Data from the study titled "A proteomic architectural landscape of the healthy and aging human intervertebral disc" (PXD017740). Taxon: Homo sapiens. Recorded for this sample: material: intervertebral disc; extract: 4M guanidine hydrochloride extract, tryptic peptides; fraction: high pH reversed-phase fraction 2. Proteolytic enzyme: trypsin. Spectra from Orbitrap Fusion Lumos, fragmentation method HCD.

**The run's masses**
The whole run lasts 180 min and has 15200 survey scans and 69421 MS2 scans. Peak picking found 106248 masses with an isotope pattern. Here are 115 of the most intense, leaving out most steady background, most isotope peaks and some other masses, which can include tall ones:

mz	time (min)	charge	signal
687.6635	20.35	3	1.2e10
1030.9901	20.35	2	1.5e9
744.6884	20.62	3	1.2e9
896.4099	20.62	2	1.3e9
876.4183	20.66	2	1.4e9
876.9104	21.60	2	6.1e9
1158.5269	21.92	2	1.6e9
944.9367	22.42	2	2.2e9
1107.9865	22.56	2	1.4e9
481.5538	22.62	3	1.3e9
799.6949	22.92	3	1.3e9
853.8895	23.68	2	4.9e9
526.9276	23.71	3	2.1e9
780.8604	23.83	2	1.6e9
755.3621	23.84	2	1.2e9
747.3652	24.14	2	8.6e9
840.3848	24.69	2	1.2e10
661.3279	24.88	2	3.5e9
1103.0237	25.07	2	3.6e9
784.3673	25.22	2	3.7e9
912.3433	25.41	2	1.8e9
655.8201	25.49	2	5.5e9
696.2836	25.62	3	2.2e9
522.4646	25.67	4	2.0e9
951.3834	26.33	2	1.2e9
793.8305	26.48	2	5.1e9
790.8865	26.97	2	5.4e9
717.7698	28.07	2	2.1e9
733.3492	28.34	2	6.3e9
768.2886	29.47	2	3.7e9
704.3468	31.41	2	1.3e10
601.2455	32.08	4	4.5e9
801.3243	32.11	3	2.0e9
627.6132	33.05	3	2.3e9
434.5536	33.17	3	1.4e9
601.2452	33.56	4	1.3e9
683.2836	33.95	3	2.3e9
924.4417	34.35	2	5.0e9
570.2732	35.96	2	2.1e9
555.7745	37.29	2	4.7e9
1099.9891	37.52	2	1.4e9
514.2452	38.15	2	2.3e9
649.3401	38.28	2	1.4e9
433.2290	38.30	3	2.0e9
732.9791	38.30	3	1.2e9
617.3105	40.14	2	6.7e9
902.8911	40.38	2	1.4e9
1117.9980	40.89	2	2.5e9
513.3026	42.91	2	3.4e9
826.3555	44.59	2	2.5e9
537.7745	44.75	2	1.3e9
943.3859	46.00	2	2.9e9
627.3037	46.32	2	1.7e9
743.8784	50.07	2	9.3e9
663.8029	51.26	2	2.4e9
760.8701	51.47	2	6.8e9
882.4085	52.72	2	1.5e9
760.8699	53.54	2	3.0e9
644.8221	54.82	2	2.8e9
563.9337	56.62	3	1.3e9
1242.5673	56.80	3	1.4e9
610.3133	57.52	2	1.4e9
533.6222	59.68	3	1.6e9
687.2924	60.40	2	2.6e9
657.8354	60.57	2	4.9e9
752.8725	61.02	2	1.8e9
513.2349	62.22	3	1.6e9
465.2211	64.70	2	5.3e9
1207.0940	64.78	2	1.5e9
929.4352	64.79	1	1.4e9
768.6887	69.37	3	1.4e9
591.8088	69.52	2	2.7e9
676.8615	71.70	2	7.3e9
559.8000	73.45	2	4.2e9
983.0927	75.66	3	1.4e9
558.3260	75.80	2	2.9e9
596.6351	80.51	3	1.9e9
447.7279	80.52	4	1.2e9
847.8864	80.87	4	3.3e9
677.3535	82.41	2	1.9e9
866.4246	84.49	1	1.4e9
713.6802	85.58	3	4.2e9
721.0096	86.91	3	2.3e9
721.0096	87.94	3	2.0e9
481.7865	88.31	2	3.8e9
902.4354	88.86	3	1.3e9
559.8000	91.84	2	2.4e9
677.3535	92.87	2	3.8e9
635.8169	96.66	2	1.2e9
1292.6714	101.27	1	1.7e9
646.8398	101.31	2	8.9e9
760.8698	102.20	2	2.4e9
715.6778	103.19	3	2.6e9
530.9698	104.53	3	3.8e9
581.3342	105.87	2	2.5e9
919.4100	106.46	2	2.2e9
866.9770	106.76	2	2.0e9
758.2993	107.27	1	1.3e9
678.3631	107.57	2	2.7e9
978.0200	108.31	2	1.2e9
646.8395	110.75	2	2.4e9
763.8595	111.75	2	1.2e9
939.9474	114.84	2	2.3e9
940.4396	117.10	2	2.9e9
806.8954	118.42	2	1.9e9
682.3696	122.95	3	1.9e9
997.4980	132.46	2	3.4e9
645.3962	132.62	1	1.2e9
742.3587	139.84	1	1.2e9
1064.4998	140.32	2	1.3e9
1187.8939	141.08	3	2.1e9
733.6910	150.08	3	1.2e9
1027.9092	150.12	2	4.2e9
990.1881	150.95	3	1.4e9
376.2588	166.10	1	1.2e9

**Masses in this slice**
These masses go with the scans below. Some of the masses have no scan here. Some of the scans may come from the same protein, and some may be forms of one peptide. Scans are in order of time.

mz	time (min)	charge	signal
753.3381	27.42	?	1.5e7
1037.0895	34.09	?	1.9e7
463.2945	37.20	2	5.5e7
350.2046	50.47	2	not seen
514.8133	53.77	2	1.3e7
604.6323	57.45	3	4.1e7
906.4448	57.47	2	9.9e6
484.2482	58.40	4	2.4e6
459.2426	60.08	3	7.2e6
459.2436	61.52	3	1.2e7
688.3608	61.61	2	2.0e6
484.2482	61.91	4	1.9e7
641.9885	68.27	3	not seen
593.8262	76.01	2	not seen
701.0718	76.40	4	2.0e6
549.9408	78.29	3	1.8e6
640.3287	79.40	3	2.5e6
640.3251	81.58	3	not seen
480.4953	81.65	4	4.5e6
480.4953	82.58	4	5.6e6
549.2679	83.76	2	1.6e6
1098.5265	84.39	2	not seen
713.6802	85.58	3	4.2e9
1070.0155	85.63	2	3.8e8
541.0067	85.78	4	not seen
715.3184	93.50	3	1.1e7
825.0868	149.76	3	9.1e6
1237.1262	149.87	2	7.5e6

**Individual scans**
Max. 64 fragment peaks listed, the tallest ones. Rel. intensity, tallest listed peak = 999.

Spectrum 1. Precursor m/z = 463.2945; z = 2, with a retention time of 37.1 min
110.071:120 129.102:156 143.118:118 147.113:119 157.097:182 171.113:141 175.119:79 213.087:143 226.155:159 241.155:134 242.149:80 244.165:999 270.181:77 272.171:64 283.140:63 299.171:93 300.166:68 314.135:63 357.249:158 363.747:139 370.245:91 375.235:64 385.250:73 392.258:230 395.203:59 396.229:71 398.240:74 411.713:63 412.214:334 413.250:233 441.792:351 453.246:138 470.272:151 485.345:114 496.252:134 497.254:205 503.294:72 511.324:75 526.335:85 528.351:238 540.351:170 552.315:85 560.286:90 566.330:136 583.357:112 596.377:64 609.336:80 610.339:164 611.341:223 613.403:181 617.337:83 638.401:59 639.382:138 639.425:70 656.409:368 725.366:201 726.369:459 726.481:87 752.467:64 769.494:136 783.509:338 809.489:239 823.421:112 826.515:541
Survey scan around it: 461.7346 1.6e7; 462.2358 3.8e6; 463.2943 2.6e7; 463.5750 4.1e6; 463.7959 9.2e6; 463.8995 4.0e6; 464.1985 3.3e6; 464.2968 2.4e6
Best candidate: VGLQK[Carbamyl]IPK
Confidence: 90%
Annotation: 244.17 [y2], 826.52 [y7], 656.41 [y5], 809.49 [y7-NH3], 528.35 [y4], 413.25 [internal-LQK[Carbamyl]], 157.10 [b2], 226.16 [y2-H2O], 357.25 [y3], 129.10 [a2], 470.27 [internal-GLQK[Carbamyl]], 639.38 [y5-NH3], 769.49 [y6], 147.11 [y1], 299.17 [internal-GLQ], 370.25 [a4], 552.32 [b5-NH3], 526.34 [internal-LQK[Carbamyl]I], 270.18 [b3], 511.32 [y4-NH3], 398.24 [b4], 385.25 [y6 2+], 752.47 [y6-NH3]

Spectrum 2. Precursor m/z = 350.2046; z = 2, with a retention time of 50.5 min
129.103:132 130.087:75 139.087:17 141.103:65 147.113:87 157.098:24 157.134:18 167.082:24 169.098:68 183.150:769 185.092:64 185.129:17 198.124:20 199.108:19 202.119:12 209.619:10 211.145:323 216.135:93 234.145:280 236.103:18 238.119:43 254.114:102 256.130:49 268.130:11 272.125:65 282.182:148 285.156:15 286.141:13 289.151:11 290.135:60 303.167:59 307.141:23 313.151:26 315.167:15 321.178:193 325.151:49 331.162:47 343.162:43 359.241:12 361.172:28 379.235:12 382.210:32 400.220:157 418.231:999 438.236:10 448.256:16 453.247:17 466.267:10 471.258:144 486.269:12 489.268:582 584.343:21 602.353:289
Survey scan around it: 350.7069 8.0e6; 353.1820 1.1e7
Best candidate: PLAPSSK
Confidence: 99%
Annotation: 418.23 [y4], 183.15 [a2], 489.27 [y5], 211.15 [b2], 602.35 [y6], 234.15 [y2], 321.18 [y3], 400.22 [y4-H2O], 282.18 [b3], 471.26 [y5-H2O], 129.10 [y1-H2O], 254.11 [internal-PSS-H2O], 216.14 [y2-H2O], 147.11 [y1], 130.09 [y1-NH3], 169.10 [internal-AP], 141.10 [internal-AP-CO], 272.13 [internal-PSS], 185.09 [internal-PS], 303.17 [y3-H2O], 256.13 [internal-APS], 343.16 [internal-APSS], 238.12 [internal-APS-H2O], 167.08 [internal-PS-H2O], 157.10 [internal-PS-CO], 584.34 [y6-H2O], 157.13 [internal-LA-CO], 185.13 [internal-LA], 448.26 [b5-H2O], 379.24 [b4], 209.62 [y4 2+], 466.27 [b5]

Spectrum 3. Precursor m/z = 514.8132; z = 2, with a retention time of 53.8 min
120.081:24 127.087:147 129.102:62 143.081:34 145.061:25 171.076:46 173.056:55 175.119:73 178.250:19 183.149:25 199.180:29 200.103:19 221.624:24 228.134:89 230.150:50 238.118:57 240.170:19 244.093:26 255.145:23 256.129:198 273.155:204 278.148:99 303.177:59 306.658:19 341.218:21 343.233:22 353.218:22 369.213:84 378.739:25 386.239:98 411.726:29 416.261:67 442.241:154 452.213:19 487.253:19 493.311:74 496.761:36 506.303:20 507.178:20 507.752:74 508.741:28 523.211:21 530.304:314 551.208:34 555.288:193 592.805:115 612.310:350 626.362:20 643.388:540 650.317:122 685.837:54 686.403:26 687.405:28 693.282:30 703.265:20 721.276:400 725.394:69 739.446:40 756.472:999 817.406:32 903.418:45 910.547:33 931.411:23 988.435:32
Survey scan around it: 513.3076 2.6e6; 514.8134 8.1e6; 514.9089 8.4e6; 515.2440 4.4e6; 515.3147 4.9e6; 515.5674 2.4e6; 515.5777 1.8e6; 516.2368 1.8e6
Best candidate: TK[Carbamyl]LLNLQR
Confidence: 85%
Annotation: 756.47 [y6], 643.39 [y5], 530.30 [y4], 273.16 [b2], 256.13 [b2-NH3], 386.24 [b3], 228.13 [internal-LN], 369.21 [b3-NH3], 175.12 [y1], 416.26 [y3], 303.18 [y2], 739.45 [y6-NH3], 910.55 [y7-NH3], 378.74 [y6 2+], 255.15 [b2-H2O], 341.22 [internal-LLN], 506.30 [precursor-NH3 2+], 626.36 [y5-NH3]

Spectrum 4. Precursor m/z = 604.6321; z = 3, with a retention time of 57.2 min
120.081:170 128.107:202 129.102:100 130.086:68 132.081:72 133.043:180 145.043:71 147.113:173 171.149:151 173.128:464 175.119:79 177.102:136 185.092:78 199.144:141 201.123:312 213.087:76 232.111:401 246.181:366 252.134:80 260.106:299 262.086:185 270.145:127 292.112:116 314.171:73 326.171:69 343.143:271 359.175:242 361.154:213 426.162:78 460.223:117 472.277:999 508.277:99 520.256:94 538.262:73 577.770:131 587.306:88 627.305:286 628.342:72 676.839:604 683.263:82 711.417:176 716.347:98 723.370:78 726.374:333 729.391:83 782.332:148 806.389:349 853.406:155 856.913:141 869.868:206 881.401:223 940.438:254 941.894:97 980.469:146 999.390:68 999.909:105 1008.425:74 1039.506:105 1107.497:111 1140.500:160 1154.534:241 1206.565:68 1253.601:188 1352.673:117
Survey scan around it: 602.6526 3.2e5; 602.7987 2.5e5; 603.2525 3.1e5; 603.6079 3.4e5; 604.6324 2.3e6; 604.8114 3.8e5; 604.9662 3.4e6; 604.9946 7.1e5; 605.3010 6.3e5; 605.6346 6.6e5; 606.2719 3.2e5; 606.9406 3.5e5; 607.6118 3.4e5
Best candidate: VTC[Carbamidomethyl]VVVDVSHEDPEVK
Confidence: 99%
Annotation: 472.28 [y4], 676.84 [y12 2+], 173.13 [a2], 232.11 [internal-C[Carbamidomethyl]V-CO], 246.18 [y2], 806.39 [y14 2+], 726.37 [y13 2+], 201.12 [b2], 260.11 [internal-C[Carbamidomethyl]V], 627.31 [y11 2+], 343.14 [b3-H2O], 940.44 [y8], 359.18 [internal-C[Carbamidomethyl]VV], 1154.53 [y10], 361.15 [b3], 1253.60 [y11], 262.09 [internal-TC[Carbamidomethyl]], 133.04 [imm. C(cam)], 147.11 [y1], 853.41 [y7], 171.15 [internal-VV-CO], 199.14 [internal-VV], 856.91 [y15 2+], 577.77 [y10 2+], 1352.67 [y12], 460.22 [b4], 1039.51 [y9], 129.10 [y1-H2O], 716.35 [y6], 520.26 [y9 2+], 587.31 [y5], 185.09 [internal-DP-CO], 213.09 [internal-DP], 314.17 [internal-VVD], 326.17 [internal-PEV], 130.09 [y1-NH3]

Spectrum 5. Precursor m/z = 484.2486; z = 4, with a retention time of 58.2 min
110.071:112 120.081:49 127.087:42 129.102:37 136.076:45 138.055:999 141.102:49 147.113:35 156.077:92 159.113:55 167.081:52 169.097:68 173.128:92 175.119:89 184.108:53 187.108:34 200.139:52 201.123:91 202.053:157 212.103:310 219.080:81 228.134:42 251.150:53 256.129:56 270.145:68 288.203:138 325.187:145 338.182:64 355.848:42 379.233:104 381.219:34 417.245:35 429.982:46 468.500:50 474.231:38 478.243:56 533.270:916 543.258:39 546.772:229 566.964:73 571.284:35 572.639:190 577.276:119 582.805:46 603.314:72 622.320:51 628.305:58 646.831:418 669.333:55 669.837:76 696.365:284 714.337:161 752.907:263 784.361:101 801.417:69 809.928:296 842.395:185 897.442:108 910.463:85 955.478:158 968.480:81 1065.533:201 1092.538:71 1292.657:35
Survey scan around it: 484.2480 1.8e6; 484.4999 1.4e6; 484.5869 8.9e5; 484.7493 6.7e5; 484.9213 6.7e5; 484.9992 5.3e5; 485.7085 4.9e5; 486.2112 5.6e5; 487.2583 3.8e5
Best candidate: AM[Oxidation]PNLVSLHLQHC[Carbamidomethyl]Q[Deamidated]IR
Confidence: 98%
Annotation: 646.83 [y10 2+], 809.93 [y13 2+], 696.37 [y11 2+], 752.91 [y12 2+], 546.77 [y8 2+], 572.64 [y14 3+], 842.40 [y6], 714.34 [y5], 955.48 [y7], 325.19 [internal-PNL], 288.20 [y2], 577.28 [y4], 110.07 [imm. H], 175.12 [y1], 219.08 [b2], 603.31 [y9 2+], 1092.54 [y8], 801.42 [y13-NH3 2+], 338.18 [internal-SLH], 478.24 [y7 2+], 543.26 [b5], 1292.66 [y10], 417.25 [y3]

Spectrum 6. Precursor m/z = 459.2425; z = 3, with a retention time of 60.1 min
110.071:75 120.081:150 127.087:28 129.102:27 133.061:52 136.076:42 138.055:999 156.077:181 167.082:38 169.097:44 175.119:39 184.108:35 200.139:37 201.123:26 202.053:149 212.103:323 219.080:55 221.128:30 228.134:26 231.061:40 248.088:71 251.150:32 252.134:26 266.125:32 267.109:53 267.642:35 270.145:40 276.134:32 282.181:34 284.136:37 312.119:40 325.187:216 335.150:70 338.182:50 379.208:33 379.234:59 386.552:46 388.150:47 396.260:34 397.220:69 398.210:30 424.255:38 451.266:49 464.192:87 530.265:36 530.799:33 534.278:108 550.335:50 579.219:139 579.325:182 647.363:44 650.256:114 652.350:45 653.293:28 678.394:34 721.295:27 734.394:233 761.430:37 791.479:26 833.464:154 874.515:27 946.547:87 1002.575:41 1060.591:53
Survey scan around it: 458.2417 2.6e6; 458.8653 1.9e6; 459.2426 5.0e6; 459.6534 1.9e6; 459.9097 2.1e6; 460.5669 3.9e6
Relative to scan 5, this peptide measures about 558.26 Da lighter. Recurring here: that scan's b2. Moved by the same mass, divided by the ion's charge: scan 5's y5 to 156.08 (y1 here), y6 to 284.14 (y2 here), y7 to 397.22 (y3 here), y8 to 534.28 (y4 here), y8 2+ to 267.64 (y4 2+ here).
Best candidate: AM[Oxidation]PNLVSLHLQH
Confidence: 99%
Annotation: 734.39 [y6], 325.19 [internal-PNL], 579.33 [y10 2+], 156.08 [y1], 833.46 [y7], 534.28 [y4], 946.55 [y8], 110.07 [imm. H], 397.22 [y3], 219.08 [b2], 267.11 [y2-NH3], 1060.59 [y9], 338.18 [internal-SLH], 451.27 [internal-SLHL], 386.55 [y10 3+], 647.36 [y5], 424.26 [internal-PNLV], 284.14 [y2], 267.64 [y4 2+], 530.80 [y9 2+], 379.21 [y3-H2O], 266.13 [y2-H2O], 252.13 [b3-CH4SO]

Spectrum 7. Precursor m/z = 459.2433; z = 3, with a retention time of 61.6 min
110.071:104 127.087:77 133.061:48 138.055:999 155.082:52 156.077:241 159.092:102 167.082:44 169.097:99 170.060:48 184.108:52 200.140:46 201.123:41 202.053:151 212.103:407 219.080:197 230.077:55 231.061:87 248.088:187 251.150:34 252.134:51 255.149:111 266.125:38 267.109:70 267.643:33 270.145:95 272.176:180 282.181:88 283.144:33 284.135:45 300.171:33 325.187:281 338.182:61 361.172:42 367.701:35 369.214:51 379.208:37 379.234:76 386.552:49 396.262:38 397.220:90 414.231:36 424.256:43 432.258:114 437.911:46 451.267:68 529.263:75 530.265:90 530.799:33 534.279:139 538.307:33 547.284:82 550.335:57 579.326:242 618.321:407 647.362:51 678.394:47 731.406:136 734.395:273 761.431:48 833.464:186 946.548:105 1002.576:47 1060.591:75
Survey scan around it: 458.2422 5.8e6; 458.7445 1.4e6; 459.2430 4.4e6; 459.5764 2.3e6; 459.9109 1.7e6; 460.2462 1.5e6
Same precursor as scan 6, but 2 min later. The peaks in common include that scan's y5, y6, y7, y8, y9, y9 2+, y10 2+ and y10 3+.
Best candidate: AM[Oxidation]PNLVSLHLQH
Confidence: 99%
Annotation: 325.19 [internal-PNL], 734.40 [y6], 579.33 [y10 2+], 156.08 [y1], 219.08 [b2], 833.46 [y7], 534.28 [y4], 946.55 [y8], 110.07 [imm. H], 397.22 [y3], 1060.59 [y9], 267.11 [y2-NH3], 451.27 [internal-SLHL], 338.18 [internal-SLH], 155.08 [b2-CH4SO], 252.13 [b3-CH4SO], 647.36 [y5], 386.55 [y10 3+], 437.91 [precursor-CH4SO 3+], 284.14 [y2], 424.26 [internal-PNLV], 266.13 [y2-H2O], 379.21 [y3-H2O], 367.70 [y6 2+], 267.64 [y4 2+], 530.80 [y9 2+]

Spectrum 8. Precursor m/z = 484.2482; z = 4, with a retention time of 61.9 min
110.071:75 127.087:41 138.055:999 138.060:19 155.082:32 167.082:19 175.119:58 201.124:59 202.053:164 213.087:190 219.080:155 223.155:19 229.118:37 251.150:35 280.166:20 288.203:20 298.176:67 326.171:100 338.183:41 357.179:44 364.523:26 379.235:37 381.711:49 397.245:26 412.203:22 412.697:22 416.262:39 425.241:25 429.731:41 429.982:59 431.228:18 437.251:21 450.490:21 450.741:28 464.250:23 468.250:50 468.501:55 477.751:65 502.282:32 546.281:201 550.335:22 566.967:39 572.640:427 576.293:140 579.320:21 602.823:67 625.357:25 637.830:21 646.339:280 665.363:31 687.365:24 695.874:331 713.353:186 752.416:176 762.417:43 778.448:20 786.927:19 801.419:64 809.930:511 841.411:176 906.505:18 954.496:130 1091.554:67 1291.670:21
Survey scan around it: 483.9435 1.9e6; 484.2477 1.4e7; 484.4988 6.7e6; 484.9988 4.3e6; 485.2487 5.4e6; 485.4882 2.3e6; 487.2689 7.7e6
Same precursor as scan 5, but 4 min later. A modification may sit on another residue here, which would move the fragments between the two sites. Recurring here: scan 5's b2, y1, y2, y13 2+ and y14 3+.
Best candidate: AM[Oxidation]PN[Deamidated]LVSLHLQHC[Carbamidomethyl]QIR
Confidence: 98%
Annotation: 809.93 [y13 2+], 572.64 [y14 3+], 695.87 [y11 2+], 646.34 [y10 2+], 546.28 [y8 2+], 213.09 [internal-PN[Deamidated]], 713.35 [y5], 752.42 [y12 2+], 841.41 [y6], 219.08 [b2], 576.29 [y4], 954.50 [y7], 326.17 [internal-PN[Deamidated]L], 110.07 [imm. H], 602.82 [y9 2+], 1091.55 [y8], 477.75 [y7 2+], 801.42 [y13-NH3 2+], 201.12 [internal-SL], 429.98 [y14 4+ 13C], 175.12 [y1], 468.50 [precursor-CH4SO 4+ 13C], 468.25 [precursor-CH4SO 4+], 357.18 [y5 2+], 429.73 [y14 4+], 338.18 [internal-SLH], 416.26 [y3], 229.12 [internal-N[Deamidated]L], 251.15 [internal-LH], 155.08 [b2-CH4SO], 364.52 [y8 3+], 625.36 [internal-PN[Deamidated]LVSL], 425.24 [internal-PN[Deamidated]LV], 687.37 [y11-NH3 2+], 464.25 [y11 3+], 412.70 [y6-NH3 2+], 637.83 [y10-NH3 2+], 437.25 [internal-VSLH], 1291.67 [y10], 288.20 [y2], 223.16 [internal-LH-CO], 431.23 [y10 3+]

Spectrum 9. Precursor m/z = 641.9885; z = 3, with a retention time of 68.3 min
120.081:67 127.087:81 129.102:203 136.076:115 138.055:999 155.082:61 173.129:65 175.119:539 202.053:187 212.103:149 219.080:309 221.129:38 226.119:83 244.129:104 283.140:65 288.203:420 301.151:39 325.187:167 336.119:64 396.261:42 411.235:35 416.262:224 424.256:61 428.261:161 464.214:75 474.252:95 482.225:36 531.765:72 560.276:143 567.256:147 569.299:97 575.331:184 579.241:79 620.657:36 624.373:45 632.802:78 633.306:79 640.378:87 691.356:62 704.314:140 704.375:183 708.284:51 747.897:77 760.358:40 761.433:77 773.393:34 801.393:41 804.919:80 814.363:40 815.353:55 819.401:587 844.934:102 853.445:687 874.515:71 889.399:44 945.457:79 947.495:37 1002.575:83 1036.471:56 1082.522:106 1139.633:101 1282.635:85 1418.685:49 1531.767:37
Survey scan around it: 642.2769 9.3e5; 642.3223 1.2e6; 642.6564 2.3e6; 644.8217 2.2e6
Relative to scan 8, the neutral mass is about 10.02 Da lighter. Shared peaks include scan 8's b2, y1, y2 and y3. Shifted by that mass, divided by the ion's charge: scan 8's y13 2+ to 804.92, y14 3+ to 569.30.
Best candidate: AM[Oxidation]PNLVSLHLQHC[Trioxidation]QIR
Confidence: 90%
Annotation: 853.45 [y14 2+], 175.12 [y1], 288.20 [y2], 219.08 [b2], 416.26 [y3], 325.19 [internal-PNL], 567.26 [y4], 704.31 [y5], 1082.52 [y8], 844.93 [y14-NH3 2+], 569.30 [y14 3+], 1282.64 [y10], 804.92 [y13 2+], 633.31 [y10-NH3 2+], 945.46 [y7], 747.90 [y12 2+], 691.36 [y11 2+], 424.26 [internal-PNLV], 155.08 [b2-CH4SO], 815.35 [y6-NH3], 624.37 [internal-PNLVSL], 620.66 [precursor-CH4SO 3+]

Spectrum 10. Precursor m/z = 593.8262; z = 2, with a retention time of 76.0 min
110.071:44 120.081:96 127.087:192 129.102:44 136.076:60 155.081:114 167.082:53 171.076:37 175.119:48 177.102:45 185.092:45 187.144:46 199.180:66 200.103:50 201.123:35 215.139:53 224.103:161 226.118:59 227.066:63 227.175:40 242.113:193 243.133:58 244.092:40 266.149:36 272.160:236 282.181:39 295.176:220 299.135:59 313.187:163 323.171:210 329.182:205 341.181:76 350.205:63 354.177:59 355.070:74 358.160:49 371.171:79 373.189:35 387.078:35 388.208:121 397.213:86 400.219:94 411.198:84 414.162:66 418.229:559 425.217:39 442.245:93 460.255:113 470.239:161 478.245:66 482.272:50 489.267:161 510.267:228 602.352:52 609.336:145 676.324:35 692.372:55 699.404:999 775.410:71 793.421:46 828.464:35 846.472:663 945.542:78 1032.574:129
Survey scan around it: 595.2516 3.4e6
Compared with scan 2, the neutral mass is about 487.24 Da heavier. Recurring here: that scan's y4, y5 and y6.
Best candidate: GPSVFPLAPSSK
Confidence: 99%
Annotation: 699.40 [y7], 846.47 [y8], 418.23 [y4], 323.17 [b4-H2O], 242.11 [b3], 127.09 [a2], 313.19 [a4], 224.10 [b3-H2O], 470.24 [b5-H2O], 489.27 [y5], 1032.57 [y10], 155.08 [b2], 120.08 [imm. F], 400.22 [y4-H2O], 945.54 [y9], 341.18 [b4], 350.21 [y7 2+], 167.08 [internal-PS-H2O], 602.35 [y6], 185.09 [internal-PS], 129.10 [y1-H2O], 282.18 [internal-PLA], 828.46 [y8-H2O]

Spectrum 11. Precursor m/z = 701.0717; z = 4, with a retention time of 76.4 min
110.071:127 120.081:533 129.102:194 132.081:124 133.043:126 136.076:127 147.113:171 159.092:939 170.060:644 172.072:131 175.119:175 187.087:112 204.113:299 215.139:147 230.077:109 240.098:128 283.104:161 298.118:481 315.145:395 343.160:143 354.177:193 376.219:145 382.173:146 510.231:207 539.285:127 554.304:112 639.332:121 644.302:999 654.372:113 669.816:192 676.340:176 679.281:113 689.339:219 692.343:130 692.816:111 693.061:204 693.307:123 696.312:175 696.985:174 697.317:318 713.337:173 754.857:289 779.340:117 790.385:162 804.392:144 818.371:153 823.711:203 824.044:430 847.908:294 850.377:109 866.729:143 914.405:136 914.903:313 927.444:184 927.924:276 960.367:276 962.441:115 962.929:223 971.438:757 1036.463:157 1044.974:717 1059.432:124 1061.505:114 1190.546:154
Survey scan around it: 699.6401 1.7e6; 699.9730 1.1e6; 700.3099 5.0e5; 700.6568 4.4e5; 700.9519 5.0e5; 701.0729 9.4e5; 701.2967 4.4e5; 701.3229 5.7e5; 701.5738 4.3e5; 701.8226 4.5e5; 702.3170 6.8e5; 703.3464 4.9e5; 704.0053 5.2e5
Best candidate: WQQGNVFSC[Carbamidomethyl]SVMHEALHNHYTQK
Confidence: 99%
Annotation: 159.09 [imm. W], 971.44 [y16 2+], 1044.97 [y17 2+], 120.08 [imm. F], 298.12 [b2-NH3], 315.15 [b2], 697.32 [y17 3+ 13C], 847.91 [y14 2+], 754.86 [y12 2+], 927.92 [y15 2+], 962.93 [y16-NH3 2+], 689.34 [y11 2+], 129.10 [y1-H2O], 927.44 [y7], 676.34 [y5], 696.31 [b6-NH3], 696.99 [y17 3+], 713.34 [b6], 147.11 [y1], 790.39 [y6], 1036.46 [y17-NH3 2+], 376.22 [y3], 804.39 [y13 2+], 172.07 [internal-GN], 539.29 [y4], 136.08 [imm. Y], 110.07 [imm. H], 133.04 [imm. C(cam)], 962.44 [y16-H2O 2+]

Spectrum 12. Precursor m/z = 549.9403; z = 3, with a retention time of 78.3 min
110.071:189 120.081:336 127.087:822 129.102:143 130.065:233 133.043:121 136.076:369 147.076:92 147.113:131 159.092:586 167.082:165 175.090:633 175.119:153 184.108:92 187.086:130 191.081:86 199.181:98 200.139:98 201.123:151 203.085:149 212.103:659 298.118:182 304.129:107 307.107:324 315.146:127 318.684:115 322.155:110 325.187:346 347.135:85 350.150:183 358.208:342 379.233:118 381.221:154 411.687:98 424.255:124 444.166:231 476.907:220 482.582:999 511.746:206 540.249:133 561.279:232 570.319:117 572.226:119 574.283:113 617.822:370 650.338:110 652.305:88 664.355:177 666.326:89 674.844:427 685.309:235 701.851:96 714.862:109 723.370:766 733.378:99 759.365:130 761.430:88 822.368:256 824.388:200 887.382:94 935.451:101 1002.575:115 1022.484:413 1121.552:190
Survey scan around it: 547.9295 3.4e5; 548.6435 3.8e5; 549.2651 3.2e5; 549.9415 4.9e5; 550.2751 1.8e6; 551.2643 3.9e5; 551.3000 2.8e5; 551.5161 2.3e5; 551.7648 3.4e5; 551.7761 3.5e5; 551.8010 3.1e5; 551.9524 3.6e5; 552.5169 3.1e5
Best candidate: AMPNLVSLHLQHC[Carbamidomethyl]Q
Confidence: 99%
Annotation: 482.58 [y12 3+], 723.37 [y12 2+], 175.09 [a2], 674.84 [y11 2+], 1022.48 [y8], 617.82 [y10 2+], 325.19 [internal-PNL], 307.11 [y2], 822.37 [y6], 685.31 [y5], 561.28 [y9 2+], 444.17 [y3], 511.75 [y8 2+], 1121.55 [y9], 110.07 [imm. H], 203.09 [b2], 424.26 [internal-PNLV], 133.04 [imm. C(cam)], 572.23 [y4], 714.86 [y12-NH3 2+], 935.45 [y7], 411.69 [y6 2+], 147.08 [y1], 666.33 [y11-NH3 2+]

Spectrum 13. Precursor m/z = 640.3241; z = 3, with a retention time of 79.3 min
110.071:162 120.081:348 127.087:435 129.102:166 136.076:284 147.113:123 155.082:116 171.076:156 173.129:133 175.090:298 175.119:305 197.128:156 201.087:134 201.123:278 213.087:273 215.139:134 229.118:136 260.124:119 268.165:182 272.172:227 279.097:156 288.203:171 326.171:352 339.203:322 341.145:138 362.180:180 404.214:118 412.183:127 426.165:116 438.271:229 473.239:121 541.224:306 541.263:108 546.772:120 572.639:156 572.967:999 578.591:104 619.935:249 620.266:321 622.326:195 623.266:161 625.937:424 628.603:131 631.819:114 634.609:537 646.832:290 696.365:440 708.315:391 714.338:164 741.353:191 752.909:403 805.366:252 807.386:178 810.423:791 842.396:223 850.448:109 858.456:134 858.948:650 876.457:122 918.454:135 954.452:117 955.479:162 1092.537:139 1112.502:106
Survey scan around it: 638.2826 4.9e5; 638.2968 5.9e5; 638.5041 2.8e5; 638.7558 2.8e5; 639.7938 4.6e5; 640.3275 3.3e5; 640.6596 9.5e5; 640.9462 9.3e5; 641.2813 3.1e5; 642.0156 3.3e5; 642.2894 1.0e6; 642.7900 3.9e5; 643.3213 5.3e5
Against scan 5, the neutral mass is about 15.01 Da lighter. Recurring here: scan 5's y2, y6, y7, y8, y8 2+, y10 2+, y11 2+ and y12 2+.
Best candidate: AMPN[Deamidated]LVSLHLQHC[Carbamidomethyl]Q[Deamidated]IR
Confidence: 98%
Annotation: 572.97 [y14 3+], 810.42 [y13 2+], 858.95 [y14 2+], 696.37 [y11 2+], 752.91 [y12 2+], 326.17 [internal-PN[Deamidated]L], 175.12 [y1], 175.09 [a2], 646.83 [y10 2+], 842.40 [y6], 807.39 [b14-H2O 2+], 288.20 [y2], 955.48 [y7], 110.07 [imm. H], 1092.54 [y8], 546.77 [y8 2+]

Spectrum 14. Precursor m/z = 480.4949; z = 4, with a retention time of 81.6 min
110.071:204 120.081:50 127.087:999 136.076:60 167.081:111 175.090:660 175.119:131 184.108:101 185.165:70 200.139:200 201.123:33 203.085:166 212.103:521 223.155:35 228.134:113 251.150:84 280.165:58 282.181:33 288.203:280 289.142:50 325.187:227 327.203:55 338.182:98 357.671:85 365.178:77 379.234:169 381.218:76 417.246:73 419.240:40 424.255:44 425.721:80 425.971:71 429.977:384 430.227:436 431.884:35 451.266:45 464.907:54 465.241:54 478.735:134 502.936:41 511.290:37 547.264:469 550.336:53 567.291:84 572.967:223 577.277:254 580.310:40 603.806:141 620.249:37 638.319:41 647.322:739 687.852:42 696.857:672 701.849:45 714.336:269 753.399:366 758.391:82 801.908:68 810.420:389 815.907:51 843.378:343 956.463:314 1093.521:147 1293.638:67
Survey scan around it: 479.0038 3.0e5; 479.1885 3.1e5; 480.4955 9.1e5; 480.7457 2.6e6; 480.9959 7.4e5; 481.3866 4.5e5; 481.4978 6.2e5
Same neutral mass as scan 13, at another charge, but 2 min later. A modification may sit on another residue here, which would move the fragments between the two sites. Shared peaks include that scan's y1, y2, y13 2+ and y14 3+.
Best candidate: AMPNLVSLHLQ[Deamidated]HC[Carbamidomethyl]Q[Deamidated]IR
Confidence: 99%
Annotation: 647.32 [y10 2+], 696.86 [y11 2+], 175.09 [a2], 212.10 [internal-PN], 547.26 [y8 2+], 430.23 [y14 4+ 13C], 810.42 [y13 2+], 429.98 [y14 4+], 753.40 [y12 2+], 843.38 [y6], 956.46 [y7], 288.20 [y2], 714.34 [y5], 577.28 [y4], 325.19 [internal-PNL], 572.97 [y14 3+], 110.07 [imm. H], 200.14 [internal-NL-CO], 203.09 [b2], 1093.52 [y8], 603.81 [y9 2+], 478.74 [y7 2+], 175.12 [y1], 228.13 [internal-NL], 184.11 [internal-PN-CO], 338.18 [internal-SLH], 357.67 [y5 2+], 251.15 [internal-LH], 365.18 [y8 3+], 417.25 [y3], 801.91 [y13-NH3 2+], 1293.64 [y10], 327.20 [internal-NLV], 465.24 [y11 3+ 13C], 464.91 [y11 3+], 289.14 [y4 2+], 451.27 [internal-SLHL], 424.26 [internal-PNLV], 687.85 [y11-H2O 2+], 638.32 [y10-H2O 2+], 511.29 [internal-PNLVS], 431.88 [y10 3+], 223.16 [internal-LH-CO], 201.12 [internal-SL]

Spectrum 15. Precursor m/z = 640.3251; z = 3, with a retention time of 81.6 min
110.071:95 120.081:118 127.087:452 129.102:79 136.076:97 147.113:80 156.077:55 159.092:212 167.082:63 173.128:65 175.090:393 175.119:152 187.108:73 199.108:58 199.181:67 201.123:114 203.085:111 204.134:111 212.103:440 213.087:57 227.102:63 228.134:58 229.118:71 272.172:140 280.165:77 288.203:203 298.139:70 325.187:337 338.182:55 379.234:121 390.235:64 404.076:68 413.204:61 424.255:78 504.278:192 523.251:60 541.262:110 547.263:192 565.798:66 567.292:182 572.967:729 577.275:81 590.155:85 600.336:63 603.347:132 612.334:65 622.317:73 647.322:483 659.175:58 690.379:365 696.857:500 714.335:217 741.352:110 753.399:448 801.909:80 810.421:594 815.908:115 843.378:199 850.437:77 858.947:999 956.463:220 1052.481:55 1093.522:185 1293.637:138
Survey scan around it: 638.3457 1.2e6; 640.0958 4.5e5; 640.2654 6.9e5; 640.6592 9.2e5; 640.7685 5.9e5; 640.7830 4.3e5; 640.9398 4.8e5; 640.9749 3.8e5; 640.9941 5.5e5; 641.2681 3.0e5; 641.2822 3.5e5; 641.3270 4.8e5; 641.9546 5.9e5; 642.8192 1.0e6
The same neutral mass as scan 14, in a different charge state and at about the same time. Recurring here: scan 14's y8, y8 2+, y10, y10 2+, y11 2+, y12 2+, y13 2+ and y14 3+.
Best candidate: AMPNLVSLHLQ[Deamidated]HC[Carbamidomethyl]Q[Deamidated]IR
Confidence: 99%
Annotation: 858.95 [y14 2+], 572.97 [y14 3+], 810.42 [y13 2+], 696.86 [y11 2+], 647.32 [y10 2+], 753.40 [y12 2+], 212.10 [internal-PN], 175.09 [a2], 325.19 [internal-PNL], 956.46 [y7], 714.34 [y5], 288.20 [y2], 843.38 [y6], 547.26 [y8 2+], 1093.52 [y8], 175.12 [y1], 1293.64 [y10], 201.12 [internal-SL], 203.09 [b2], 110.07 [imm. H], 577.28 [y4], 801.91 [y13-NH3 2+], 424.26 [internal-PNLV], 850.44 [y14-NH3 2+], 187.11 [internal-VS], 173.13 [internal-SL-CO], 228.13 [internal-NL], 338.18 [internal-SLH]

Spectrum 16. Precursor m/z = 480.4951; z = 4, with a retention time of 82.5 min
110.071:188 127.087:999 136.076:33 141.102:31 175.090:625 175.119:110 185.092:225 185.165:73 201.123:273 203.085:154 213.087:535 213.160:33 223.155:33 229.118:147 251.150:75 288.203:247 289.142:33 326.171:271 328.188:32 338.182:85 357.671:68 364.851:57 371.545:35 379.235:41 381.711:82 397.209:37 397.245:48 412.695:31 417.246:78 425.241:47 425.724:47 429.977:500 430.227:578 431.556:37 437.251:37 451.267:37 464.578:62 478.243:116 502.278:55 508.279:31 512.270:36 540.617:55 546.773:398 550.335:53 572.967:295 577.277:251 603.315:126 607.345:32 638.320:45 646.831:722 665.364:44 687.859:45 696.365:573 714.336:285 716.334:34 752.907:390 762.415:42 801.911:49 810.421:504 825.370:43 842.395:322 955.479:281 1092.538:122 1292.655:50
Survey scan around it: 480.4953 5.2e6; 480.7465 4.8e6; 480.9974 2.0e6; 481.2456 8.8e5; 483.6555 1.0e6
The same precursor as scan 14. A modification may sit on another residue here, which would move the fragments between the two sites. The peaks in common include scan 14's y2, y3, y4, y4 2+, y5 2+, y13 2+, y14 3+ and y14 4+.
Best candidate: AMPN[Deamidated]LVSLHLQHC[Carbamidomethyl]Q[Deamidated]IR
Confidence: 98%
Annotation: 646.83 [y10 2+], 175.09 [a2], 430.23 [y14 4+ 13C], 696.37 [y11 2+], 213.09 [internal-PN[Deamidated]], 810.42 [y13 2+], 429.98 [y14 4+], 546.77 [y8 2+], 752.91 [y12 2+], 842.40 [y6], 572.97 [y14 3+], 955.48 [y7], 201.12 [internal-SL], 326.17 [internal-PN[Deamidated]L], 577.28 [y4], 288.20 [y2], 185.09 [internal-PN[Deamidated]-CO], 110.07 [imm. H], 203.09 [b2], 229.12 [internal-N[Deamidated]L], 1092.54 [y8], 478.24 [y7 2+], 175.12 [y1], 338.18 [internal-SLH], 417.25 [y3], 251.15 [internal-LH], 185.17 [internal-LV-CO], 357.67 [y5 2+], 464.58 [y11 3+], 364.85 [y8 3+], 540.62 [y13 3+], 502.28 [y12 3+], 1292.66 [y10], 801.91 [y13-NH3 2+], 425.24 [internal-PN[Deamidated]LV], 638.32 [y10-NH3 2+], 825.37 [y6-NH3], 451.27 [internal-SLHL], 437.25 [internal-VSLH], 431.56 [y10 3+], 512.27 [internal-PN[Deamidated]LVS], 223.16 [internal-LH-CO], 213.16 [internal-LV], 289.14 [y4 2+], 328.19 [internal-N[Deamidated]LV]

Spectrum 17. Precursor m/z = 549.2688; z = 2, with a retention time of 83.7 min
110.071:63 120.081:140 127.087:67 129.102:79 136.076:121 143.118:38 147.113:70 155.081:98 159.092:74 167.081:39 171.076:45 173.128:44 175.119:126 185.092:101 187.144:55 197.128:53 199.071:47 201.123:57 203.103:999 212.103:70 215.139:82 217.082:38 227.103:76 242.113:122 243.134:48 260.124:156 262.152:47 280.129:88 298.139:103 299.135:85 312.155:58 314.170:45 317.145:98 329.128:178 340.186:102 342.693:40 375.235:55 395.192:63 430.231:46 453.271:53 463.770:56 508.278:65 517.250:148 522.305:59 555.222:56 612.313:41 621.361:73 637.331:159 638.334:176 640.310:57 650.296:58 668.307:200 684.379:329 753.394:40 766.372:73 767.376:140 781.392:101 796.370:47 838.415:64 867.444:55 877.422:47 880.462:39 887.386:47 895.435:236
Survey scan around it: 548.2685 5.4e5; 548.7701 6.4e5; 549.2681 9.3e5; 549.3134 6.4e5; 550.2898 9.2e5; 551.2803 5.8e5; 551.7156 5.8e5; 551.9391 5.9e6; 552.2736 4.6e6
Best candidate: C[Carbamidomethyl]PAPELLGGPS
Confidence: 99%
Annotation: 203.10 [y2], 895.44 [b9], 668.31 [b6], 329.13 [b3], 260.12 [y3], 242.11 [y3-H2O], 298.14 [internal-APE], 340.19 [internal-PEL], 185.09 [y2-H2O], 781.39 [b7], 317.15 [y4], 155.08 [internal-GP], 280.13 [internal-APE-H2O], 299.14 [y4-H2O], 215.14 [internal-EL-CO], 227.10 [internal-PE], 621.36 [internal-PAPELL], 212.10 [internal-GGP], 127.09 [internal-GP-CO], 508.28 [internal-PAPEL], 838.42 [b8], 395.19 [internal-PAPE], 650.30 [b6-H2O], 640.31 [a6], 555.22 [b5], 867.44 [a9], 453.27 [internal-PELL], 243.13 [internal-EL], 877.42 [b9-H2O], 430.23 [y5], 753.39 [a7]

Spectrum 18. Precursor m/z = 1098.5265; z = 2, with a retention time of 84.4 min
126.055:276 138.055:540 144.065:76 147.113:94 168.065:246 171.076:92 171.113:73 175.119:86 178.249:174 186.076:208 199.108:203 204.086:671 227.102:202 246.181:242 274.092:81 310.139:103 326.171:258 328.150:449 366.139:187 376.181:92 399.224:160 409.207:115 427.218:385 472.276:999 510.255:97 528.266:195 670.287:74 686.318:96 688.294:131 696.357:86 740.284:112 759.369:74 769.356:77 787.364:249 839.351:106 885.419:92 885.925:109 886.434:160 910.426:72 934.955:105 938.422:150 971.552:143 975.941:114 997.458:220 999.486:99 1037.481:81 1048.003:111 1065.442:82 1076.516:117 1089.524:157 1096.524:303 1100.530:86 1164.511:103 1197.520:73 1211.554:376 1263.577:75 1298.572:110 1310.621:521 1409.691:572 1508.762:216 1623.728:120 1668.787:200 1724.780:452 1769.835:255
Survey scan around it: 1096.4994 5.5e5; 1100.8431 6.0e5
Compared with scan 4, the neutral mass is about 384.16 Da heavier. The peaks in common include scan 4's y1, y2 and y4.
Best candidate: TPEVTC[Carbamidomethyl]VVVDVSH[Carbamidomethyl]EDPEVK
Confidence: 60%
Alternatives: TPEVTC[Carbamidomethyl]VVVDVSHE[Carbamidomethyl]DPEVK, probability 10%; TPEVTC[Carbamidomethyl]VVVDVSHED[Carbamidomethyl]PEVK, probability 5%
Too few site-determining ions to place the modification firmly.
Annotation for the leading candidate: 472.28 [y4], 1409.69 [y12], 1310.62 [y11], 1724.78 [b15], 328.15 [b3], 427.22 [b4], 1211.55 [y10], 1096.52 [y9], 326.17 [internal-PEV], 1769.84 [y15], 787.36 [b7], 246.18 [y2], 997.46 [y8], 1508.76 [y13], 199.11 [b2], 227.10 [internal-PE], 1668.79 [y14], 528.27 [b5], 399.22 [a4], 886.43 [b8], 1089.52 [precursor-H2O 2+], 688.29 [b6], 409.21 [b4-H2O], 975.94 [b17 2+], 1048.00 [y18 2+], 885.93 [y15 2+ 13C], 934.96 [y16 2+], 310.14 [b3-H2O], 510.26 [b5-H2O], 686.32 [internal-PEVTC[Carbamidomethyl]V], 147.11 [y1], 885.42 [y15 2+], 1100.53 [b10], 769.36 [b7-H2O], 670.29 [b6-H2O], 759.37 [a7], 171.11 [a2], 910.43 [y7]

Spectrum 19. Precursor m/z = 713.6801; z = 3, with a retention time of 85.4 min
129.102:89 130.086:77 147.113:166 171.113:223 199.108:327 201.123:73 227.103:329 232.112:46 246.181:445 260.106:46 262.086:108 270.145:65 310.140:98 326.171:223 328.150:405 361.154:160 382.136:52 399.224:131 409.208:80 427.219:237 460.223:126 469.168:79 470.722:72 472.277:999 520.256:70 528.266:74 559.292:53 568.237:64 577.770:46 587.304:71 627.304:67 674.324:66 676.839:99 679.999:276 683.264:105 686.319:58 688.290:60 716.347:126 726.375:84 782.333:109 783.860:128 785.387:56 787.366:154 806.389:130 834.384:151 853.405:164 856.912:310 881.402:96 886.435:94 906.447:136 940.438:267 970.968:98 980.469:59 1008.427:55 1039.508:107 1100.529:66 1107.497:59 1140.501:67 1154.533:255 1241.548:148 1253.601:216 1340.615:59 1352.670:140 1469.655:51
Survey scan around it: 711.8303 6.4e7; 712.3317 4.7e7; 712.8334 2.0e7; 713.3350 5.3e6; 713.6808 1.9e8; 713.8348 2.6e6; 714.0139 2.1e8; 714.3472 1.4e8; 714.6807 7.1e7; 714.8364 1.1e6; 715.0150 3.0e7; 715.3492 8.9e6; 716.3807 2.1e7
Compared with scan 4, the neutral mass is about 327.14 Da heavier. Shared peaks include that scan's y10 2+, y11, y11 2+, y12, y12 2+, y13 2+, y14 2+ and y15 2+. Moved by the same mass: that scan's b2 to 528.27 (b5 here), b4 to 787.37 (b7 here).
Best candidate: TPEVTC[Carbamidomethyl]VVVDVSHEDPEVK
Confidence: 99%
Annotation: 472.28 [y4], 246.18 [y2], 328.15 [b3], 227.10 [internal-PE], 199.11 [b2], 856.91 [y15 2+], 680.00 [y18 3+], 940.44 [y8], 1154.53 [y10], 427.22 [b4], 326.17 [internal-PEV], 171.11 [a2], 1253.60 [y11], 147.11 [y1], 853.41 [y7], 361.15 [internal-VTC[Carbamidomethyl]], 787.37 [b7], 834.38 [b15 2+], 1352.67 [y12], 906.45 [y16 2+], 399.22 [a4], 806.39 [y14 2+], 460.22 [internal-VTC[Carbamidomethyl]V], 716.35 [y6], 262.09 [internal-TC[Carbamidomethyl]], 1039.51 [y9], 676.84 [y12 2+], 310.14 [b3-H2O], 970.97 [y17 2+], 886.44 [b8], 129.10 [y1-H2O], 726.38 [y13 2+], 409.21 [b4-H2O], 469.17 [internal-SHED], 130.09 [y1-NH3], 528.27 [b5], 201.12 [internal-VT], 470.72 [y8 2+], 587.30 [y5], 520.26 [y9 2+], 627.30 [y11 2+], 1100.53 [b10], 686.32 [internal-PEVTC[Carbamidomethyl]V], 382.14 [internal-HED], 577.77 [y10 2+], 260.11 [internal-C[Carbamidomethyl]V], 232.11 [internal-C[Carbamidomethyl]V-CO]

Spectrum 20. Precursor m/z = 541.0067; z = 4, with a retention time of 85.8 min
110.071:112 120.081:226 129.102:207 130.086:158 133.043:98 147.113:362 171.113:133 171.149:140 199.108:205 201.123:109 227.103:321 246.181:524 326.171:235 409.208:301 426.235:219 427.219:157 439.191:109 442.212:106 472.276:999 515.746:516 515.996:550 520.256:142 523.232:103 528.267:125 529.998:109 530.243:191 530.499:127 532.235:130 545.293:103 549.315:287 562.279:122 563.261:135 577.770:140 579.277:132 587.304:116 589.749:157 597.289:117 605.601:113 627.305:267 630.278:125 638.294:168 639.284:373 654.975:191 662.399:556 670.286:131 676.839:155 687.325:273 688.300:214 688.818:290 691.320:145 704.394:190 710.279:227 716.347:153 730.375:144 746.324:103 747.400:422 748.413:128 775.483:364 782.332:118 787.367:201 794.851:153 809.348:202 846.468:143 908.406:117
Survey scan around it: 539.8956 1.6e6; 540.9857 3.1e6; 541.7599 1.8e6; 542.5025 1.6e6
Best candidate: no confident match

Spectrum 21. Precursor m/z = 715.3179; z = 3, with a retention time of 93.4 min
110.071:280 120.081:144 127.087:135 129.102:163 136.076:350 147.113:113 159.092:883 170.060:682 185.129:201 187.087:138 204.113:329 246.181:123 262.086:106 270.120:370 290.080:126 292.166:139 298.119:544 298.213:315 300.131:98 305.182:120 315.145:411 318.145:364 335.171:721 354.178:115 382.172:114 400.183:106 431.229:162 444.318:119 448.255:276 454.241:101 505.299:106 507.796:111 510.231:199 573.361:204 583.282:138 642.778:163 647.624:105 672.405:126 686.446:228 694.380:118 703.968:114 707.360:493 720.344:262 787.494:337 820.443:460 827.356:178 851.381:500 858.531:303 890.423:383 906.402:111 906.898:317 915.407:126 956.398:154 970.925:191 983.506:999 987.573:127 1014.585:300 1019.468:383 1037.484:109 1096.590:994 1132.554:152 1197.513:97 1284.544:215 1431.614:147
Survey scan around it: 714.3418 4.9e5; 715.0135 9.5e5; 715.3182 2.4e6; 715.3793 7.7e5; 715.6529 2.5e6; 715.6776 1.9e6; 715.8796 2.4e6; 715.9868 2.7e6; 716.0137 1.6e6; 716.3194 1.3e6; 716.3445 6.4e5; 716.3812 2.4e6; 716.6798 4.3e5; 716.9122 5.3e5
Relative to scan 11, this peptide measures about 657.33 Da lighter. Recurring here: that scan's b2. Shifted by that mass, divided by the ion's charge: that scan's y7 to 270.12 (y2 here), y16 2+ to 642.78 (y11 2+ here).
Best candidate: WQQGNVFSC[Carbamidomethyl]SVMHEALHN
Confidence: 99%
Annotation: 159.09 [imm. W], 298.12 [b2-NH3], 851.38 [y7], 315.15 [b2], 1019.47 [y9-H2O], 270.12 [y2], 906.90 [y16-NH3 2+], 110.07 [imm. H], 720.34 [y6], 1284.54 [y11], 970.93 [y17-NH3 2+], 642.78 [y11 2+], 1431.61 [y12], 120.08 [imm. F], 583.28 [y5], 915.41 [y16 2+], 906.40 [y16-H2O 2+], 1037.48 [y9], 454.24 [y4], 300.13 [internal-QGN], 1197.51 [y10]

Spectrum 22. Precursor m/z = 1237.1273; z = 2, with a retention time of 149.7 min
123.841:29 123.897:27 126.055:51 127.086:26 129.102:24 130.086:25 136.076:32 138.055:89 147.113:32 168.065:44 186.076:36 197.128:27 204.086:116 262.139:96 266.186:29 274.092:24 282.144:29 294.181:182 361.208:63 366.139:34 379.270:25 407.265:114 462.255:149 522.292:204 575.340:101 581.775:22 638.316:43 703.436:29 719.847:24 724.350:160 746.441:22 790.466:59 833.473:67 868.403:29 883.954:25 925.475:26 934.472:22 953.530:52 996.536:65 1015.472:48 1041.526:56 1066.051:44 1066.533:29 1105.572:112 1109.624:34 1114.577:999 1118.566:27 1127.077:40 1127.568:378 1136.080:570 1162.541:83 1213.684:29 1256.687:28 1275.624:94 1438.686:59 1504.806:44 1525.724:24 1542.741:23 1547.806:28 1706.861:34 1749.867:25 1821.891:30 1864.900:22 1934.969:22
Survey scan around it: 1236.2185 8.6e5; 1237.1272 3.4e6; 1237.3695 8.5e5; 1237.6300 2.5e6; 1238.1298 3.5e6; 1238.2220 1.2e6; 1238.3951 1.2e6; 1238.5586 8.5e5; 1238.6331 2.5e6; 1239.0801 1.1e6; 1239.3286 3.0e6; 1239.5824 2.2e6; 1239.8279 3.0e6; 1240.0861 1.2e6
Best candidate: TTPPVLDSDGSFFLYSK[Carbamyl]LTVDK
Confidence: 60%
Alternatives: [Carbamyl]-TTPPVLDSDGSFFLYSKLTVDK, probability 25%
Too few site-determining ions to place the modification firmly.
Annotation for the leading candidate: 1136.08 [y20 2+], 1127.57 [y20-NH3 2+], 522.29 [internal-PPVLD], 294.18 [internal-PPV], 462.26 [y4], 407.27 [internal-PPVL], 575.34 [y5], 262.14 [y2], 833.47 [y7], 996.54 [y8], 361.21 [y3], 1127.08 [y20-H2O 2+], 1109.62 [y9], 136.08 [imm. Y], 147.11 [y1], 282.14 [b3-H2O], 1256.69 [y10], 1547.81 [y13], 1749.87 [y15], 130.09 [y1-NH3], 129.10 [y1-H2O], 746.44 [y6], 1864.90 [y16]

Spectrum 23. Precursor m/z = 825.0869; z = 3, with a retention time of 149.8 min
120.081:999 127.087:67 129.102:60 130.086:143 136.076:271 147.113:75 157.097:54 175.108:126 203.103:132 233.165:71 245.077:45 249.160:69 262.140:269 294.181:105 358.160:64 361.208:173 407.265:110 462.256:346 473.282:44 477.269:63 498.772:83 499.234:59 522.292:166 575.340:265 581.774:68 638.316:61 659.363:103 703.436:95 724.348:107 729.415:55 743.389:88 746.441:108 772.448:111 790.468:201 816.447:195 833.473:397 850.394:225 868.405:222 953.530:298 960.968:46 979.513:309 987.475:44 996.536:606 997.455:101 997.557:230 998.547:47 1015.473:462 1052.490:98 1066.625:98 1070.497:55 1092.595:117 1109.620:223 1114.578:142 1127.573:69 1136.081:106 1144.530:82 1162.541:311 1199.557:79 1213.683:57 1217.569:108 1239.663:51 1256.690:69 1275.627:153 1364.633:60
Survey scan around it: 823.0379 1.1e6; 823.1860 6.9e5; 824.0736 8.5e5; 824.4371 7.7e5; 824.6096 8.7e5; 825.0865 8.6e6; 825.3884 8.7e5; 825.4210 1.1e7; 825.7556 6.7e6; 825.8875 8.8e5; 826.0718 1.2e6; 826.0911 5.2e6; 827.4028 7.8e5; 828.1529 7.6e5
Best candidate: TTPPVLDSDGSFFLYSK[Carbamyl]LTVDK
Confidence: 90%
Annotation: 120.08 [imm. F], 996.54 [y8], 833.47 [y7], 462.26 [y4], 979.51 [y8-NH3], 136.08 [imm. Y], 262.14 [y2], 575.34 [y5], 1109.62 [y9], 816.45 [y7-NH3], 361.21 [y3], 522.29 [internal-PPVLD], 130.09 [y1-NH3], 203.10 [b2], 175.11 [a2], 1092.60 [y9-NH3], 407.27 [internal-PPVL], 1217.57 [b12], 746.44 [y6], 1136.08 [y20 2+], 294.18 [internal-PPV], 1052.49 [b11-H2O], 498.77 [y8 2+], 1199.56 [b12-H2O], 147.11 [y1], 1256.69 [y10], 1127.57 [y20-NH3 2+], 1364.63 [b13], 129.10 [y1-H2O], 1070.50 [b11], 729.42 [y6-NH3], 1239.66 [y10-NH3]

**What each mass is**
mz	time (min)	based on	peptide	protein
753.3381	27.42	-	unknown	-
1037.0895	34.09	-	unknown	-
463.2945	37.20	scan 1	VGLQK[Carbamyl]IPK	CHAD
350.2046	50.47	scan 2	PLAPSSK	Immunoglobulin gamma-1 heavy chain (P0DOX5) (or a close relative)
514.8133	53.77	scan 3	TK[Carbamyl]LLNLQR	CHAD
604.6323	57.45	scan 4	VTC[Carbamidomethyl]VVVDVSHEDPEVK	Immunoglobulin gamma-1 heavy chain (P0DOX5) (or a close relative)
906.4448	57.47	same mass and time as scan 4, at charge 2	VTC[Carbamidomethyl]VVVDVSHEDPEVK	Immunoglobulin gamma-1 heavy chain (P0DOX5) (or a close relative)
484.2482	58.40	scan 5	AM[Oxidation]PNLVSLHLQHC[Carbamidomethyl]Q[Deamidated]IR	CHAD
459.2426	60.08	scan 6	AM[Oxidation]PNLVSLHLQH	CHAD
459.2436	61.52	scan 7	AM[Oxidation]PNLVSLHLQH	CHAD
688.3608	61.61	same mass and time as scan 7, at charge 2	AM[Oxidation]PNLVSLHLQH	CHAD
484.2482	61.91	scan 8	AM[Oxidation]PN[Deamidated]LVSLHLQHC[Carbamidomethyl]QIR	CHAD
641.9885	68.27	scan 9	AM[Oxidation]PNLVSLHLQHC[Trioxidation]QIR	CHAD
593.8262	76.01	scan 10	GPSVFPLAPSSK	Immunoglobulin gamma-1 heavy chain (P0DOX5) (or a close relative)
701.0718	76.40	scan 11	WQQGNVFSC[Carbamidomethyl]SVMHEALHNHYTQK	Immunoglobulin gamma-1 heavy chain (P0DOX5) (or a close relative)
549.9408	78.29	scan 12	AMPNLVSLHLQHC[Carbamidomethyl]Q	CHAD
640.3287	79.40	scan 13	AMPN[Deamidated]LVSLHLQHC[Carbamidomethyl]Q[Deamidated]IR	CHAD
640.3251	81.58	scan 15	AMPNLVSLHLQ[Deamidated]HC[Carbamidomethyl]Q[Deamidated]IR	CHAD
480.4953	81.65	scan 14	AMPNLVSLHLQ[Deamidated]HC[Carbamidomethyl]Q[Deamidated]IR	CHAD
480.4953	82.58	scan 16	AMPN[Deamidated]LVSLHLQHC[Carbamidomethyl]Q[Deamidated]IR	CHAD
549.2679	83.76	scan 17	C[Carbamidomethyl]PAPELLGGPS	Immunoglobulin gamma-1 heavy chain (P0DOX5) (or a close relative)
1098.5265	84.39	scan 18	TPEVTC[Carbamidomethyl]VVVDVSH[Carbamidomethyl]EDPEVK (uncertain)	Immunoglobulin gamma-1 heavy chain (P0DOX5) (or a close relative), if the peptide is right
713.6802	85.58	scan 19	TPEVTC[Carbamidomethyl]VVVDVSHEDPEVK	Immunoglobulin gamma-1 heavy chain (P0DOX5) (or a close relative)
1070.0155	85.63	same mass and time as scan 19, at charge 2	TPEVTC[Carbamidomethyl]VVVDVSHEDPEVK	Immunoglobulin gamma-1 heavy chain (P0DOX5) (or a close relative)
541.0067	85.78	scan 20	unknown	-
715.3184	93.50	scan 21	WQQGNVFSC[Carbamidomethyl]SVMHEALHN	Immunoglobulin gamma-1 heavy chain (P0DOX5) (or a close relative)
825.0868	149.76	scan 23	TTPPVLDSDGSFFLYSK[Carbamyl]LTVDK	Immunoglobulin gamma-1 heavy chain (P0DOX5) (or a close relative)
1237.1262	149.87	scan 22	TTPPVLDSDGSFFLYSK[Carbamyl]LTVDK (site uncertain)	Immunoglobulin gamma-1 heavy chain (P0DOX5) (or a close relative)

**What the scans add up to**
- Scans 1, 3, 5, 6, 7, 8, 9, 12, 13, 14, 15 and 16: 5 peptides of Chondroadherin (CHAD, O15335). These scans cover residues 41-48, 53-60 and 73-88 of its 359 residues.
- Scans 2, 4, 10, 11, 17, 19, 21, 22 and 23: 8 peptides of Immunoglobulin gamma-1 heavy chain (P0DOX5). These scans cover residues 124-135, 231-241, 258-276, 395-416 and 419-441 of its 449 residues. Each could also come from a close relative. Scan 18 may belong here too.